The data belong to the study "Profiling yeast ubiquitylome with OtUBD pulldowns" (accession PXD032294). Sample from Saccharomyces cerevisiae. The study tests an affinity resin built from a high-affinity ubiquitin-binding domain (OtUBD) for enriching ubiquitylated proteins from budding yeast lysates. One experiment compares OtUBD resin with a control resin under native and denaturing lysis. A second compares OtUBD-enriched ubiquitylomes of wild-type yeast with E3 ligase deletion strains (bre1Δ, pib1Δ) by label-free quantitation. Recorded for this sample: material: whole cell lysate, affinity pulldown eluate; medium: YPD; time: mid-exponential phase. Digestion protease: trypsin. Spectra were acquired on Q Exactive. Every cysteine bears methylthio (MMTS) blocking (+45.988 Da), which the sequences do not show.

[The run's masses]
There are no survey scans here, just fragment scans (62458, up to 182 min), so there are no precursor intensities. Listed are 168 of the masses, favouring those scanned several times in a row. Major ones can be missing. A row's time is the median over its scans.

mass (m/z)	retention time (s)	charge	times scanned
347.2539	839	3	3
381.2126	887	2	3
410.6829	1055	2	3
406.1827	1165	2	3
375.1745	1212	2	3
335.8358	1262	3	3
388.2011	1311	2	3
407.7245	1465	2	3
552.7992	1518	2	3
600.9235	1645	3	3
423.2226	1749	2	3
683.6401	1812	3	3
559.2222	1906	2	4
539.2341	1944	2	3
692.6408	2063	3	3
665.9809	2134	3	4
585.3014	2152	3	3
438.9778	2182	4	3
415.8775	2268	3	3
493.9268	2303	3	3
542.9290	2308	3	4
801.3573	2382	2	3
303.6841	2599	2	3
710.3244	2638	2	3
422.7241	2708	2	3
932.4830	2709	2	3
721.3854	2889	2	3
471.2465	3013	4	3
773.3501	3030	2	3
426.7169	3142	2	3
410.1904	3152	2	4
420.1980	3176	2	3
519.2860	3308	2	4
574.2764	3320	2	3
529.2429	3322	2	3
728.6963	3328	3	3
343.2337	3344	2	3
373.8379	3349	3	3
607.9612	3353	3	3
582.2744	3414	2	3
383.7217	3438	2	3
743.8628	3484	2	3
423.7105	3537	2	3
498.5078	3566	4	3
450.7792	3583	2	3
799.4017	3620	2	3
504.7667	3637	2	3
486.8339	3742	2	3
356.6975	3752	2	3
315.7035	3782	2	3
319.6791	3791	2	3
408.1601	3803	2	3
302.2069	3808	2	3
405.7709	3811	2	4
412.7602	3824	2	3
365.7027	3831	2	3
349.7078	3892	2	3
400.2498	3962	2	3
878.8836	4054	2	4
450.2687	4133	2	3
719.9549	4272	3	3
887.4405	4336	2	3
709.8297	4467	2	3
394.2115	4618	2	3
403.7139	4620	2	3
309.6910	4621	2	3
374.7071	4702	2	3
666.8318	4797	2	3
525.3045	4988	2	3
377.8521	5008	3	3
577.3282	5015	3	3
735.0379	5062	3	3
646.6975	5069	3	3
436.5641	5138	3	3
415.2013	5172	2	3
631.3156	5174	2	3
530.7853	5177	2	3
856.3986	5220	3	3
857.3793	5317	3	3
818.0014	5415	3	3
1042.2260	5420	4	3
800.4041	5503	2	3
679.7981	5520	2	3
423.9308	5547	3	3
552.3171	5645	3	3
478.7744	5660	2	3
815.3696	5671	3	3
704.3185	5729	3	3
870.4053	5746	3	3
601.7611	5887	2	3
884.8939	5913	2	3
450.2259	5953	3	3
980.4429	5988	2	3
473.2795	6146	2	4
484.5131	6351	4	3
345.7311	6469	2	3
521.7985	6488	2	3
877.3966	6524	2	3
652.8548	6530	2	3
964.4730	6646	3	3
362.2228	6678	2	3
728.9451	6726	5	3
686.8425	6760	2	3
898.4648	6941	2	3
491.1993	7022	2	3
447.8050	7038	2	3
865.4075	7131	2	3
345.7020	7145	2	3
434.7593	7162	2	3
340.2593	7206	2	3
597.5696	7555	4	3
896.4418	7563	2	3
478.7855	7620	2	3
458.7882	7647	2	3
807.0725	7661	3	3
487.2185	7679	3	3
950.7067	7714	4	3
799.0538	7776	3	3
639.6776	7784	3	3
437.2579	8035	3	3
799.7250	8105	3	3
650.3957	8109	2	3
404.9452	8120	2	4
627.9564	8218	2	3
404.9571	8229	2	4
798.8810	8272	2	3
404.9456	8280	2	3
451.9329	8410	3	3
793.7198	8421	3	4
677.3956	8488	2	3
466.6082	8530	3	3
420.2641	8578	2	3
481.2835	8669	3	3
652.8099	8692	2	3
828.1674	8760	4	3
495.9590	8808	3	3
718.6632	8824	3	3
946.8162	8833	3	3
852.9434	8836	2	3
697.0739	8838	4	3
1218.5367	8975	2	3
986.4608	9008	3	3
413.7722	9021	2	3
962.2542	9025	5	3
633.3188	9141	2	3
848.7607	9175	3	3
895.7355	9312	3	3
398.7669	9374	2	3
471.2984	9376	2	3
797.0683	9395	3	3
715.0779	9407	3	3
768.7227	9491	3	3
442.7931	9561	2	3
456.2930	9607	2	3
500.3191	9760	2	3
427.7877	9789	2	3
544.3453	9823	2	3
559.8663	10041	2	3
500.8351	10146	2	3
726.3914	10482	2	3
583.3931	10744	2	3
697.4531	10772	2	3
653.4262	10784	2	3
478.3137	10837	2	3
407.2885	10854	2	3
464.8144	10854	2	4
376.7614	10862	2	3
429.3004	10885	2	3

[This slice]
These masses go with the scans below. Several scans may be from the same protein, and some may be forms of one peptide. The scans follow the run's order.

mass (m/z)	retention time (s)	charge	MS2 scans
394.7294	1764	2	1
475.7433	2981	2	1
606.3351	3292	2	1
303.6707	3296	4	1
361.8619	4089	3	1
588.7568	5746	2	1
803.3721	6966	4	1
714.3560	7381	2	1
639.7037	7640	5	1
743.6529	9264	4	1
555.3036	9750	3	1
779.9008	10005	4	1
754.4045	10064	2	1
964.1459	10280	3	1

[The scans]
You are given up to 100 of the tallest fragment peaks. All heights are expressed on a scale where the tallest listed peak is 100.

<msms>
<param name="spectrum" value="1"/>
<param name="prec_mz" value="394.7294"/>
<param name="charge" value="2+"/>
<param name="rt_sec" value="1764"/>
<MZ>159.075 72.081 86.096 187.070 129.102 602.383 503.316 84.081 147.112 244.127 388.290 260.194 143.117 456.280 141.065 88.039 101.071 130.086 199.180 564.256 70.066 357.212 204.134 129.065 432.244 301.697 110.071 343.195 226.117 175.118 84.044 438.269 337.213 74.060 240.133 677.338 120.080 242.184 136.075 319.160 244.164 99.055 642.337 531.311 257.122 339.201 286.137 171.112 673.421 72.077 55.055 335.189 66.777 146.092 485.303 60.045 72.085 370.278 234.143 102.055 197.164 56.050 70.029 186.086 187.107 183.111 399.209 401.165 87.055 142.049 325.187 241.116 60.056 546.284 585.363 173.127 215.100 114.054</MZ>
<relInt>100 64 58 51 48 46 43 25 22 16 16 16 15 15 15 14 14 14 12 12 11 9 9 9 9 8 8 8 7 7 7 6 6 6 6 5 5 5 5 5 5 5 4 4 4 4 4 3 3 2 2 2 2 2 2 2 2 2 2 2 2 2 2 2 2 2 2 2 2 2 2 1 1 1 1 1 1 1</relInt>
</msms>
Peaks accounted for:
* 72.08 = immonium V
* 84.08 = immonium K-NH3
* 86.10 = immonium L/I
* 88.04 = a1
* 129.10 = y1-H2O
* 130.09 = y1-NH3
* 143.12 = int AV-CO
* 147.11 = y1
* 159.08 = a2
* 171.11 = int AV
* 187.07 = b2
* 187.11 = int VD-CO
* 215.10 = int VD
* 242.18 = y2-H2O
* 244.13 = int DK
* 260.19 = y2
* 286.14 = b3
* 301.70 = y5++
* 337.21 = y6++
* 343.20 = int VDK
* 357.21 = int DKI
* 370.28 = y3-H2O
* 388.29 = y3
* 401.17 = b4
* 456.28 = int VDKI
* 485.30 = y4-H2O
* 503.32 = y4
* 585.36 = y5-NH3
* 602.38 = y5
* 642.34 = b6
* 673.42 = y6
Peptide: DAVDKIK
Confidence: 0.99
Source protein: Long-chain-fatty-acid--CoA ligase 4 (FAA4, P47912)

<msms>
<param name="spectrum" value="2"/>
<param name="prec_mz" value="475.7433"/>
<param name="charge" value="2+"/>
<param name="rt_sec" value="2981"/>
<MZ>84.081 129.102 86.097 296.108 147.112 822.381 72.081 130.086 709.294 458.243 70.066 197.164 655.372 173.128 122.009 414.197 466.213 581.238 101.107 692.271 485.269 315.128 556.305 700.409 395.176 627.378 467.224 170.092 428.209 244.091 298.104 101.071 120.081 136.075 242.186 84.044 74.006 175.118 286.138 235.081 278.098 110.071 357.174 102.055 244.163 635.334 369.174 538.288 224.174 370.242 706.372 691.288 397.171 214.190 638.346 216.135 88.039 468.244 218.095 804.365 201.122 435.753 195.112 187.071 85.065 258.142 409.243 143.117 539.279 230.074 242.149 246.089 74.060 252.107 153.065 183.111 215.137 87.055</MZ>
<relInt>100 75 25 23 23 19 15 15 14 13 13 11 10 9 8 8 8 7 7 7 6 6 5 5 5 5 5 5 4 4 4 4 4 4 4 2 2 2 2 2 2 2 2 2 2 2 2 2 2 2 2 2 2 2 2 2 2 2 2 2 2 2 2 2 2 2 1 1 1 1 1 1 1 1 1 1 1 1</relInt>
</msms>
Peaks accounted for:
* 72.08 = immonium V
* 84.04 = immonium Q-NH3
* 84.08 = immonium K-NH3
* 86.10 = immonium L/I
* 88.04 = immonium D
* 101.07 = immonium Q
* 101.11 = a1
* 129.10 = y1-H2O
* 130.09 = y1-NH3
* 147.11 = y1
* 214.19 = a2
* 224.17 = b2-H2O
* 242.19 = b2
* 278.10 = y2-H2O
* 286.14 = int DAV
* 296.11 = y2
* 315.13 = int QDA
* 357.17 = int LQD
* 370.24 = b3
* 395.18 = y3
* 414.20 = int QDAV
* 428.21 = int LQDA
* 466.21 = y4
* 467.22 = precursor-NH3++
* 468.24 = b4-NH3
* 485.27 = b4
* 538.29 = b5-H2O
* 539.28 = b5-NH3
* 556.31 = b5
* 581.24 = y5
* 627.38 = a6
* 638.35 = b6-NH3
* 655.37 = b6
* 691.29 = y6-H2O
* 692.27 = y6-NH3
* 709.29 = y6
* 804.37 = b7
* 822.38 = y7
Peptide: KLQDAVCK
Confidence: 0.99
Source protein: Long-chain-fatty-acid--CoA ligase 4 (FAA4, P47912)

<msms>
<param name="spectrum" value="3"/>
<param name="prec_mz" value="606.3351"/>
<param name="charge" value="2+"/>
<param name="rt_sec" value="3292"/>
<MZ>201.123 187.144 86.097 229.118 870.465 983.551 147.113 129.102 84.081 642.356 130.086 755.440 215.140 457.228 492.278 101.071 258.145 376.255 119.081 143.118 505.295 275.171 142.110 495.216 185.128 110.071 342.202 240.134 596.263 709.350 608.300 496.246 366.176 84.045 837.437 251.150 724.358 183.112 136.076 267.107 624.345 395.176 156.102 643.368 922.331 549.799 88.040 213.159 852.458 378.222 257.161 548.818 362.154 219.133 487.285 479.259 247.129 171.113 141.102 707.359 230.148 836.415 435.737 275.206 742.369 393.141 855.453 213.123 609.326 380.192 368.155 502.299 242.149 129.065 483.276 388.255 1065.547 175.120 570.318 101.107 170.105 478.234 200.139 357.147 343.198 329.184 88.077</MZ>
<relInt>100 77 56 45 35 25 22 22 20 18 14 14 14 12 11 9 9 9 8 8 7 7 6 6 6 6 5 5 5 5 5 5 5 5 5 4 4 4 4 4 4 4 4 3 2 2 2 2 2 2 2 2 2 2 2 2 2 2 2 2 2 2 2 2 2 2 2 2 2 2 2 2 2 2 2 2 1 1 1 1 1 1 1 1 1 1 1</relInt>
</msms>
Peaks accounted for:
* 84.05 = immonium E-H2O
* 84.08 = immonium K-NH3
* 86.10 = immonium L/I
* 88.04 = a1
* 101.11 = immonium K
* 110.07 = immonium H
* 129.10 = y1-H2O
* 130.09 = y1-NH3
* 147.11 = y1
* 201.12 = a2
* 229.12 = b2
* 230.15 = int TK
* 251.15 = int IH
* 267.11 = int HE
* 275.21 = y2
* 342.20 = b3
* 366.18 = int DIH
* 368.16 = int HET
* 376.26 = y3
* 378.22 = y6++
* 380.19 = int IHE
* 435.74 = y7++
* 457.23 = b4
* 479.26 = int IDIH
* 483.28 = y8-H2O++
* 487.29 = y4-H2O
* 492.28 = y8++
* 495.22 = int DIHE
* 505.30 = y4
* 548.82 = y9++
* 570.32 = b5
* 624.35 = y5-H2O
* 642.36 = y5
* 755.44 = y6
* 836.42 = b7
* 852.46 = y7-H2O
* 870.47 = y7
* 983.55 = y8
* 1065.55 = b9
Peptide: DIIDIHETKK
Confidence: 0.99
Source protein: Long-chain-fatty-acid--CoA ligase 4 (FAA4, P47912)

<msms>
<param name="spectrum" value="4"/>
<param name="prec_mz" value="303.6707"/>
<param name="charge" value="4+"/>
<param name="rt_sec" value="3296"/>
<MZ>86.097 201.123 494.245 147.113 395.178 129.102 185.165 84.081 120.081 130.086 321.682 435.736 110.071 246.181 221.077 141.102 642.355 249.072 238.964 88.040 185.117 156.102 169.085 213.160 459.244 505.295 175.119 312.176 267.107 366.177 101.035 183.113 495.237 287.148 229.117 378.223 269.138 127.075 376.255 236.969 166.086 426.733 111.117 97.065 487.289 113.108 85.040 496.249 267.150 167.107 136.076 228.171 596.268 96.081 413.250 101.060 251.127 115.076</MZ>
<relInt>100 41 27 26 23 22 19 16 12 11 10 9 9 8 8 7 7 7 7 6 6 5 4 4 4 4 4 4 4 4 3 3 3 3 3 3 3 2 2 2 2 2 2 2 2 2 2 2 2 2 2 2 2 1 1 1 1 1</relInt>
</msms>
The same neutral mass as scan 3, in a different charge state and at about the same time. Recurring here: that scan's b2, y1, y3, y4, y5, y6++ and y7++.
Peaks accounted for:
* 84.08 = immonium K-NH3
* 86.10 = immonium L/I
* 88.04 = a1
* 110.07 = immonium H
* 129.10 = y1-H2O
* 130.09 = y1-NH3
* 147.11 = y1
* 201.12 = a2
* 229.12 = b2
* 267.11 = int HE
* 321.68 = y5++
* 366.18 = int DIH
* 376.26 = y3
* 378.22 = y6++
* 426.73 = y7-H2O++
* 435.74 = y7++
* 487.29 = y4-H2O
* 496.25 = int HETK
* 505.30 = y4
* 642.36 = y5
Peptide: DIIDIHETKK
Confidence: 0.98
Source protein: Long-chain-fatty-acid--CoA ligase 4 (FAA4, P47912)

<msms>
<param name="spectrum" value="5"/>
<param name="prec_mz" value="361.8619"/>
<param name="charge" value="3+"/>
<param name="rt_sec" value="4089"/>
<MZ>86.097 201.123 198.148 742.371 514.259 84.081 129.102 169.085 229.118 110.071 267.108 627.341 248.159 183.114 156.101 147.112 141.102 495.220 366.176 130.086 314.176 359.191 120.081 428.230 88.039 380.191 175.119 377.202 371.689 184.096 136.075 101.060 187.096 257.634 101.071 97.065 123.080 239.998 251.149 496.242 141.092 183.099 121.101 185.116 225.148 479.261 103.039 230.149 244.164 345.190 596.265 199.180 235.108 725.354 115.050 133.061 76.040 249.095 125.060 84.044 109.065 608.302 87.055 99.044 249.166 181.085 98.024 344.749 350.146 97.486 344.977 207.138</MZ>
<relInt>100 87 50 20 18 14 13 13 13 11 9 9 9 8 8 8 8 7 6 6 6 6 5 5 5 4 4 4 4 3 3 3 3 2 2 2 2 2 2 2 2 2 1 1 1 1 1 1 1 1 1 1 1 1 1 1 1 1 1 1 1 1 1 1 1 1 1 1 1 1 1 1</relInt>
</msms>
Against scan 4, the neutral mass is about 128.09 Da lighter. Shared peaks include that scan's b2 and y1. Shifted by that mass, divided by the ion's charge: scan 4's y3 to 248.16 (y2 here), y4 to 377.20 (y3 here), y5 to 514.26 (y4 here), y5++ to 257.63 (y4++ here), y6++ to 314.18 (y5++ here).
Peaks accounted for:
* 84.04 = immonium E-H2O
* 84.08 = immonium K-NH3
* 86.10 = immonium L/I
* 88.04 = a1
* 110.07 = immonium H
* 129.10 = y1-H2O
* 130.09 = y1-NH3
* 147.11 = y1
* 201.12 = a2
* 229.12 = b2
* 230.15 = y2-H2O
* 248.16 = y2
* 251.15 = int IH
* 257.63 = y4++
* 267.11 = int HE
* 314.18 = y5++
* 359.19 = y3-H2O
* 366.18 = int DIH
* 371.69 = y6++
* 377.20 = y3
* 380.19 = int IHE
* 428.23 = y7++
* 479.26 = int IDIH
* 495.22 = int DIHE
* 514.26 = y4
* 627.34 = y5
* 742.37 = y6
Peptide: DIIDIHETK
Confidence: 0.99
Source protein: Long-chain-fatty-acid--CoA ligase 4 (FAA4, P47912)

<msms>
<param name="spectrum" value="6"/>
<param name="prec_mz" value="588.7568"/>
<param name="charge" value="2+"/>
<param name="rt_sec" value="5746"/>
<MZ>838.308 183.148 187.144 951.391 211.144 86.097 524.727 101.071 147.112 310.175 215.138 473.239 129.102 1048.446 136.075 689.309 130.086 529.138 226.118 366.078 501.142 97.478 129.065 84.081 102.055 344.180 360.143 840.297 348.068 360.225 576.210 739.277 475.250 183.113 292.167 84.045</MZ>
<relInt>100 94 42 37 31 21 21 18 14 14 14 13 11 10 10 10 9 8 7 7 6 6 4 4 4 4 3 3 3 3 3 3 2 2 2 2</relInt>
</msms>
Peaks accounted for:
* 84.05 = immonium E-H2O
* 84.08 = immonium K-NH3
* 86.10 = immonium L/I
* 101.07 = a2
* 102.06 = immonium E
* 129.07 = b2
* 129.10 = y1-H2O
* 130.09 = y1-NH3
* 136.08 = immonium Y
* 147.11 = y1
* 183.15 = int PI-CO
* 211.14 = int PI
* 226.12 = b3
* 292.17 = y2-H2O
* 310.18 = y2
* 348.07 = int CSE-H2O
* 360.14 = int PIC
* 366.08 = int CSE
* 473.24 = y3
* 524.73 = y8++
* 529.14 = int CSEY
* 576.21 = int PICSE
* 689.31 = y5
* 739.28 = int PICSEY
* 838.31 = y6
* 951.39 = y7
* 1048.45 = y8
Peptide: GAPICSEYYK
Confidence: 0.99
Source protein: Long-chain-fatty-acid--CoA ligase 4 (FAA4, P47912)

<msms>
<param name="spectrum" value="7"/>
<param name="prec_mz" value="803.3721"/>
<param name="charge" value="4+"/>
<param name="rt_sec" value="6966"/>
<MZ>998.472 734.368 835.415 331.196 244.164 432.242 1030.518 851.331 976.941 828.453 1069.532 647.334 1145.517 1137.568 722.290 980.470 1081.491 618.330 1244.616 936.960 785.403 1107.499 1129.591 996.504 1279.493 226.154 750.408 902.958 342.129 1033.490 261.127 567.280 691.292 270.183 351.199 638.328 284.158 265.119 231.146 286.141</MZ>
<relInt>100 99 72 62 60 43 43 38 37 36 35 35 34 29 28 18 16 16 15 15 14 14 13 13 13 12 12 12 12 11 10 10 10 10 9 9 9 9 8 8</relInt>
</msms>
Peaks accounted for:
* 226.15 = y2-H2O
* 244.16 = y2
* 261.13 = int IM[+15.9949]
* 265.12 = int YT
* 342.13 = int PED
* 567.28 = int PKPED
* 647.33 = y7
* 734.37 = y8
* 785.40 = b7
* 835.42 = y9
* 976.94 = b17++
* 980.47 = y10-H2O
* 998.47 = y10
* 1033.49 = b18++
* 1069.53 = b9
* 1145.52 = y11
Peptide: AKDEVELHFPKPEDPACIM[+15.9949]YTSGSTGTPK
Confidence: 0.90
Source protein: Long-chain-fatty-acid--CoA ligase 4 (FAA4, P47912)

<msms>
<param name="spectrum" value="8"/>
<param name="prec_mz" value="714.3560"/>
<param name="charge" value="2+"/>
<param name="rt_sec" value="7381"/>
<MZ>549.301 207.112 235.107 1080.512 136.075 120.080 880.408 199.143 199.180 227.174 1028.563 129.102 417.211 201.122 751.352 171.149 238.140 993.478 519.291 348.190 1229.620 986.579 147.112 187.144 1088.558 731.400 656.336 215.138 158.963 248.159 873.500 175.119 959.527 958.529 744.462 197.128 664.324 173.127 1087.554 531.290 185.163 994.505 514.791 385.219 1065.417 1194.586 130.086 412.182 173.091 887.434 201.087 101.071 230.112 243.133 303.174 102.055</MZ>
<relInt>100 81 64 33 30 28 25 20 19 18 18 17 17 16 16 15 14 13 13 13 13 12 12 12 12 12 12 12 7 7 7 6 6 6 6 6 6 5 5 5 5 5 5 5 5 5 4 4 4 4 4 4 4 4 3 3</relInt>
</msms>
Peaks accounted for:
* 102.06 = immonium E
* 120.08 = immonium F
* 129.10 = y1-H2O
* 130.09 = y1-NH3
* 147.11 = y1
* 173.13 = int LS-CO
* 201.12 = int LS
* 207.11 = a2
* 215.14 = int LE-CO
* 235.11 = b2
* 243.13 = int LE
* 248.16 = y2
* 348.19 = b3
* 417.21 = b4-H2O
* 531.29 = y5-H2O
* 549.30 = y5
* 664.32 = y6
* 751.35 = y7
* 880.41 = y8
* 993.48 = y9
* 1080.51 = y10
Peptide: SFLSLESDPGFTK
Confidence: 0.99
Source protein: Ribosome quality control complex subunit 1 (RQC1, Q05468)

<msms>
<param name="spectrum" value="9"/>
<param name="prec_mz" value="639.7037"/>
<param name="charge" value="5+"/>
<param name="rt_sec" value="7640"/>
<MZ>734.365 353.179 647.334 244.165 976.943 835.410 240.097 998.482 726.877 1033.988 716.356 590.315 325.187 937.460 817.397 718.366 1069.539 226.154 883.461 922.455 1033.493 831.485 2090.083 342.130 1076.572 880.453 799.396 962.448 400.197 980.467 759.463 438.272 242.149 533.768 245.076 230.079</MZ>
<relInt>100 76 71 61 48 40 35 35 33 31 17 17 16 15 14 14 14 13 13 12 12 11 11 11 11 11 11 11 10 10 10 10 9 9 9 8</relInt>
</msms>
Relative to scan 7, this peptide measures about 15.98 Da lighter. Recurring here: that scan's b9, b17++, b18++, y2, y7, y8, y9 and y10.
Peaks accounted for:
* 226.15 = y2-H2O
* 244.17 = y2
* 245.08 = int DE
* 342.13 = int PED
* 590.32 = y6
* 647.33 = y7
* 716.36 = y8-H2O
* 734.37 = y8
* 817.40 = y9-H2O
* 835.41 = y9
* 922.46 = b8
* 976.94 = b17++
* 980.47 = y10-H2O
* 998.48 = y10
* 1033.49 = b18++
* 1069.54 = b9
Peptide: AKDEVELHFPKPEDPACIMYTSGSTGTPK
Confidence: 0.90
Source protein: Long-chain-fatty-acid--CoA ligase 4 (FAA4, P47912)

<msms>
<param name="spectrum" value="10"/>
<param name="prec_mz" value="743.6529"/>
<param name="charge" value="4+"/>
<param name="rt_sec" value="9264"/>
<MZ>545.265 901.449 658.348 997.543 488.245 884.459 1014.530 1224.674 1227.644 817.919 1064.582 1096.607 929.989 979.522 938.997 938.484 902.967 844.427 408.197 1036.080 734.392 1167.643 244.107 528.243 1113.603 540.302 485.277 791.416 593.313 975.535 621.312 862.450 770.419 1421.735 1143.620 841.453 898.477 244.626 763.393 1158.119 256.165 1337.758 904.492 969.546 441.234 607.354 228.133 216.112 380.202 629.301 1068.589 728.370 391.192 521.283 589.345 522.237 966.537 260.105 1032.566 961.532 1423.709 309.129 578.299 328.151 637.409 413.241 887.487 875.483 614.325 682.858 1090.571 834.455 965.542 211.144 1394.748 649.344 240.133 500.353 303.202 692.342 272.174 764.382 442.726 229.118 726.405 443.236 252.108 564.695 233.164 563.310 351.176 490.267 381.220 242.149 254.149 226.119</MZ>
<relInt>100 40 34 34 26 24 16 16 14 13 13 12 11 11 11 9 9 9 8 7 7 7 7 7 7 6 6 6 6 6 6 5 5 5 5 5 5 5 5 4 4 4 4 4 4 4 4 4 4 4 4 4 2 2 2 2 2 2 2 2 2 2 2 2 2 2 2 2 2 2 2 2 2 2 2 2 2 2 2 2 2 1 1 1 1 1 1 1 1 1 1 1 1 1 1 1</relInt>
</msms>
Peaks accounted for:
* 216.11 = int GW-CO
* 228.13 = int NI
* 242.15 = int AGI
* 244.11 = int GW
* 244.63 = y4++
* 252.11 = int HN
* 256.17 = b3
* 309.13 = int GHN
* 351.18 = int HNV
* 391.19 = y3
* 408.20 = int VGHN
* 442.73 = b8++
* 488.25 = y4
* 490.27 = b9-H2O++
* 528.24 = y5-NH3
* 540.30 = b10-NH3++
* 545.27 = y5
* 589.35 = b6-H2O
* 607.35 = b6
* 614.33 = y11++
* 658.35 = y6
* 682.86 = y12++
* 726.41 = b15++
* 770.42 = b7
* 817.92 = y16++
* 844.43 = y7
* 884.46 = b8
* 901.45 = y8
* 902.97 = y18++
* 929.99 = b19++
* 938.48 = y19++
* 969.55 = a9
* 979.52 = b20++
* 997.54 = b9
* 1014.53 = y9
* 1036.08 = b21++
* 1064.58 = b22++
* 1096.61 = b10
* 1113.60 = y10
* 1167.64 = b11
* 1224.67 = b12
* 1227.64 = y11
* 1337.76 = b13
* 1421.74 = y13
Peptide: GVVLTHYNIVAGIGGVGHNVIGWIGPTDR
Confidence: 0.99
Source protein: Long-chain-fatty-acid--CoA ligase 4 (FAA4, P47912)

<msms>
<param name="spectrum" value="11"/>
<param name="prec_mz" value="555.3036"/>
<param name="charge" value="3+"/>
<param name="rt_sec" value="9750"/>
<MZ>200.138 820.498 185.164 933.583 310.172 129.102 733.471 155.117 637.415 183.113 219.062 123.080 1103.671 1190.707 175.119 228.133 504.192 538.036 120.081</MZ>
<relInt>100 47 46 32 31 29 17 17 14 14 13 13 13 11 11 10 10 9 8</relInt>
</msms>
Peaks accounted for:
* 120.08 = immonium F
* 175.12 = y1
* 200.14 = a2
* 228.13 = b2
* 504.19 = int PCSGL
* 733.47 = y6
* 820.50 = y7
* 933.58 = y8
* 1103.67 = y10
* 1190.71 = y11
Peptide: NIPCSGLLSGLIFKR
Confidence: 0.90
Source protein: Long-chain-fatty-acid--CoA ligase 4 (FAA4, P47912)

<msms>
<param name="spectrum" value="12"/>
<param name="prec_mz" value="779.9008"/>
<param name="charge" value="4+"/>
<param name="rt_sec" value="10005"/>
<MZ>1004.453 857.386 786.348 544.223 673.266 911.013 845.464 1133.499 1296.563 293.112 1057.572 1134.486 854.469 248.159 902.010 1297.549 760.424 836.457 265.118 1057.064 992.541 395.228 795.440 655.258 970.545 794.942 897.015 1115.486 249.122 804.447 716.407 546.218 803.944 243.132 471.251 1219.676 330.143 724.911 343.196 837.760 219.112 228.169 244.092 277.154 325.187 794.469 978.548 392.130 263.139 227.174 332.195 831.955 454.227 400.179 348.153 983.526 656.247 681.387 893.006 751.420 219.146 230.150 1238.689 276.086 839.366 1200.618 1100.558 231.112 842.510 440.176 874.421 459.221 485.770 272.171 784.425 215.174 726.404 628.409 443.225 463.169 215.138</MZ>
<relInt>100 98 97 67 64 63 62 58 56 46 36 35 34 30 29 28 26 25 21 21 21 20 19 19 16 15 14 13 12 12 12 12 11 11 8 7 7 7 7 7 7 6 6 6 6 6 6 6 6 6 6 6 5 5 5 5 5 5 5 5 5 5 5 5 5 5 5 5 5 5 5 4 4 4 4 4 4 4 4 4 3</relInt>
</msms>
Peaks accounted for:
* 215.14 = int TL
* 219.11 = int FA
* 227.17 = int LI
* 228.17 = b2
* 230.15 = y2-H2O
* 231.11 = int FT-H2O
* 243.13 = int LE
* 244.09 = int DQ
* 248.16 = y2
* 249.12 = int FT
* 265.12 = int YE-CO
* 277.15 = int LY
* 293.11 = int YE
* 325.19 = b3-H2O
* 330.14 = int EFA-H2O
* 332.20 = b6-H2O++
* 343.20 = b3
* 348.15 = int EFA
* 392.13 = int LEC
* 395.23 = y3
* 440.18 = int YEF
* 454.23 = b4-NH3
* 463.17 = int ALEC
* 471.25 = b4
* 544.22 = y4
* 655.26 = y5-H2O
* 673.27 = y5
* 681.39 = b6
* 724.91 = b13++
* 751.42 = b14-H2O++
* 760.42 = b14++
* 786.35 = y6
* 794.47 = b7
* 794.94 = b15-H2O++
* 795.44 = b15-NH3++
* 803.94 = b15++
* 804.45 = b15++ isotope
* 845.46 = b16-H2O++
* 854.47 = b16++
* 857.39 = y7
* 902.01 = b17-H2O++
* 911.01 = b17++
* 992.54 = b18++
* 1004.45 = y8
* 1057.06 = b19++
* 1057.57 = b19++ isotope
* 1115.49 = y9-H2O
* 1133.50 = y9
* 1296.56 = y10
Peptide: VKDQPLIRPINSSASTLYEFALECFTK
Confidence: 0.99
Source protein: Long-chain-fatty-acid--CoA ligase 4 (FAA4, P47912)

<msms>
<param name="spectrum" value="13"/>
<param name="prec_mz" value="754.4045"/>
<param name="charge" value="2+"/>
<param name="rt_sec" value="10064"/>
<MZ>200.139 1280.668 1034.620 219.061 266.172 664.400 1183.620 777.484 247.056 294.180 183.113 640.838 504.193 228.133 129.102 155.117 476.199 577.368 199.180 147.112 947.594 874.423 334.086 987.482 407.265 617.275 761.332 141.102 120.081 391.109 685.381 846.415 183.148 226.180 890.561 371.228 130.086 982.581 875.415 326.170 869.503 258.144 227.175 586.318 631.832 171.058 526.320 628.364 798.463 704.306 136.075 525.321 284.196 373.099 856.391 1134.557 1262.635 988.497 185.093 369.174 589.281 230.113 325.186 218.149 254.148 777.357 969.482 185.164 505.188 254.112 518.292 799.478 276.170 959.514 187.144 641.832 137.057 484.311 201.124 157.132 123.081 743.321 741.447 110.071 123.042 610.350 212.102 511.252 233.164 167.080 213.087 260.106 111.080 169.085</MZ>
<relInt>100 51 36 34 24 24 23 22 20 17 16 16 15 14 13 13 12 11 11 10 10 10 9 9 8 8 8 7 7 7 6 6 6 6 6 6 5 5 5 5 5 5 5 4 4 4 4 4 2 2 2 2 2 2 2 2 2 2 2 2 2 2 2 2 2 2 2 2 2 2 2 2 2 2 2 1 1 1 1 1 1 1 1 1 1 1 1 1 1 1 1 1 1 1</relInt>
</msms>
Compared with scan 11, the neutral mass is about 156.09 Da lighter. The peaks in common include that scan's b2. Moved by the same mass: scan 11's y6 to 577.37 (y5 here), y7 to 664.40 (y6 here), y8 to 777.48 (y7 here), y10 to 947.59 (y9 here), y11 to 1034.62 (y10 here).
Peaks accounted for:
* 120.08 = immonium F
* 129.10 = y1-H2O
* 130.09 = y1-NH3
* 147.11 = y1
* 183.11 = int LS-H2O
* 199.18 = int LL-CO
* 200.14 = a2
* 201.12 = int LS
* 219.06 = int PC-CO
* 227.18 = int LL
* 228.13 = b2
* 247.06 = int PC
* 258.14 = int SGL
* 276.17 = y2-H2O
* 284.20 = int GLL
* 294.18 = y2
* 325.19 = b3
* 334.09 = int PCS
* 371.23 = int SGLL
* 391.11 = int PCSG
* 407.27 = y3
* 504.19 = int PCSGL
* 577.37 = y5
* 617.28 = int PCSGLL
* 631.83 = y12-H2O++
* 640.84 = y12++
* 664.40 = y6
* 777.48 = y7
* 890.56 = y8
* 947.59 = y9
* 1034.62 = y10
* 1183.62 = y11
* 1280.67 = y12
Peptide: NIPCSGLLSGLIFK
Confidence: 0.99
Source protein: Long-chain-fatty-acid--CoA ligase 4 (FAA4, P47912)

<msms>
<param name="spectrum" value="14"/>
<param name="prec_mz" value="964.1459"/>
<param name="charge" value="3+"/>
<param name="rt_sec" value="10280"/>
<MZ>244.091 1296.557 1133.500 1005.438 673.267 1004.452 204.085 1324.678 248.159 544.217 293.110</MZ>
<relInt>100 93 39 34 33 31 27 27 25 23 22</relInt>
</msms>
Peaks accounted for:
* 244.09 = b2
* 248.16 = y2
* 293.11 = int YE
* 544.22 = y4
* 673.27 = y5
* 1004.45 = y8
* 1133.50 = y9
* 1296.56 = y10
Peptide: DQPLIRPINSSASTLYEFALECFTK at M+1
Confidence: 0.90
Source protein: Long-chain-fatty-acid--CoA ligase 4 (FAA4, P47912)

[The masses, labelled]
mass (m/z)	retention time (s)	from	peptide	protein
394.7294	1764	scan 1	DAVDKIK	FAA4
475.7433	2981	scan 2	KLQDAVCK	FAA4
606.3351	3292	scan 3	DIIDIHETKK	FAA4
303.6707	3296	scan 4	DIIDIHETKK	FAA4
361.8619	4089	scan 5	DIIDIHETK	FAA4
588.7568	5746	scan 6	GAPICSEYYK	FAA4
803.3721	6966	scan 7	AKDEVELHFPKPEDPACIM[+15.9949]YTSGSTGTPK	FAA4
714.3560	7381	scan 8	SFLSLESDPGFTK	RQC1
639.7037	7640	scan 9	AKDEVELHFPKPEDPACIMYTSGSTGTPK	FAA4
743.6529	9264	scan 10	GVVLTHYNIVAGIGGVGHNVIGWIGPTDR	FAA4
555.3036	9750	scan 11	NIPCSGLLSGLIFKR	FAA4
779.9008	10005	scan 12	VKDQPLIRPINSSASTLYEFALECFTK	FAA4
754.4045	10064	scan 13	NIPCSGLLSGLIFK	FAA4
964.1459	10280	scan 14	DQPLIRPINSSASTLYEFALECFTK at M+1	FAA4

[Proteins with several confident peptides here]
- Scans 1, 2, 3, 4, 5, 6, 7, 9, 10, 11, 12, 13 and 14: 11 peptides of Long-chain-fatty-acid--CoA ligase 4 (FAA4, P47912). These scans cover residues 26-52, 63-72, 223-229, 250-307, 400-414, 506-515 and 626-633 of its 694 residues.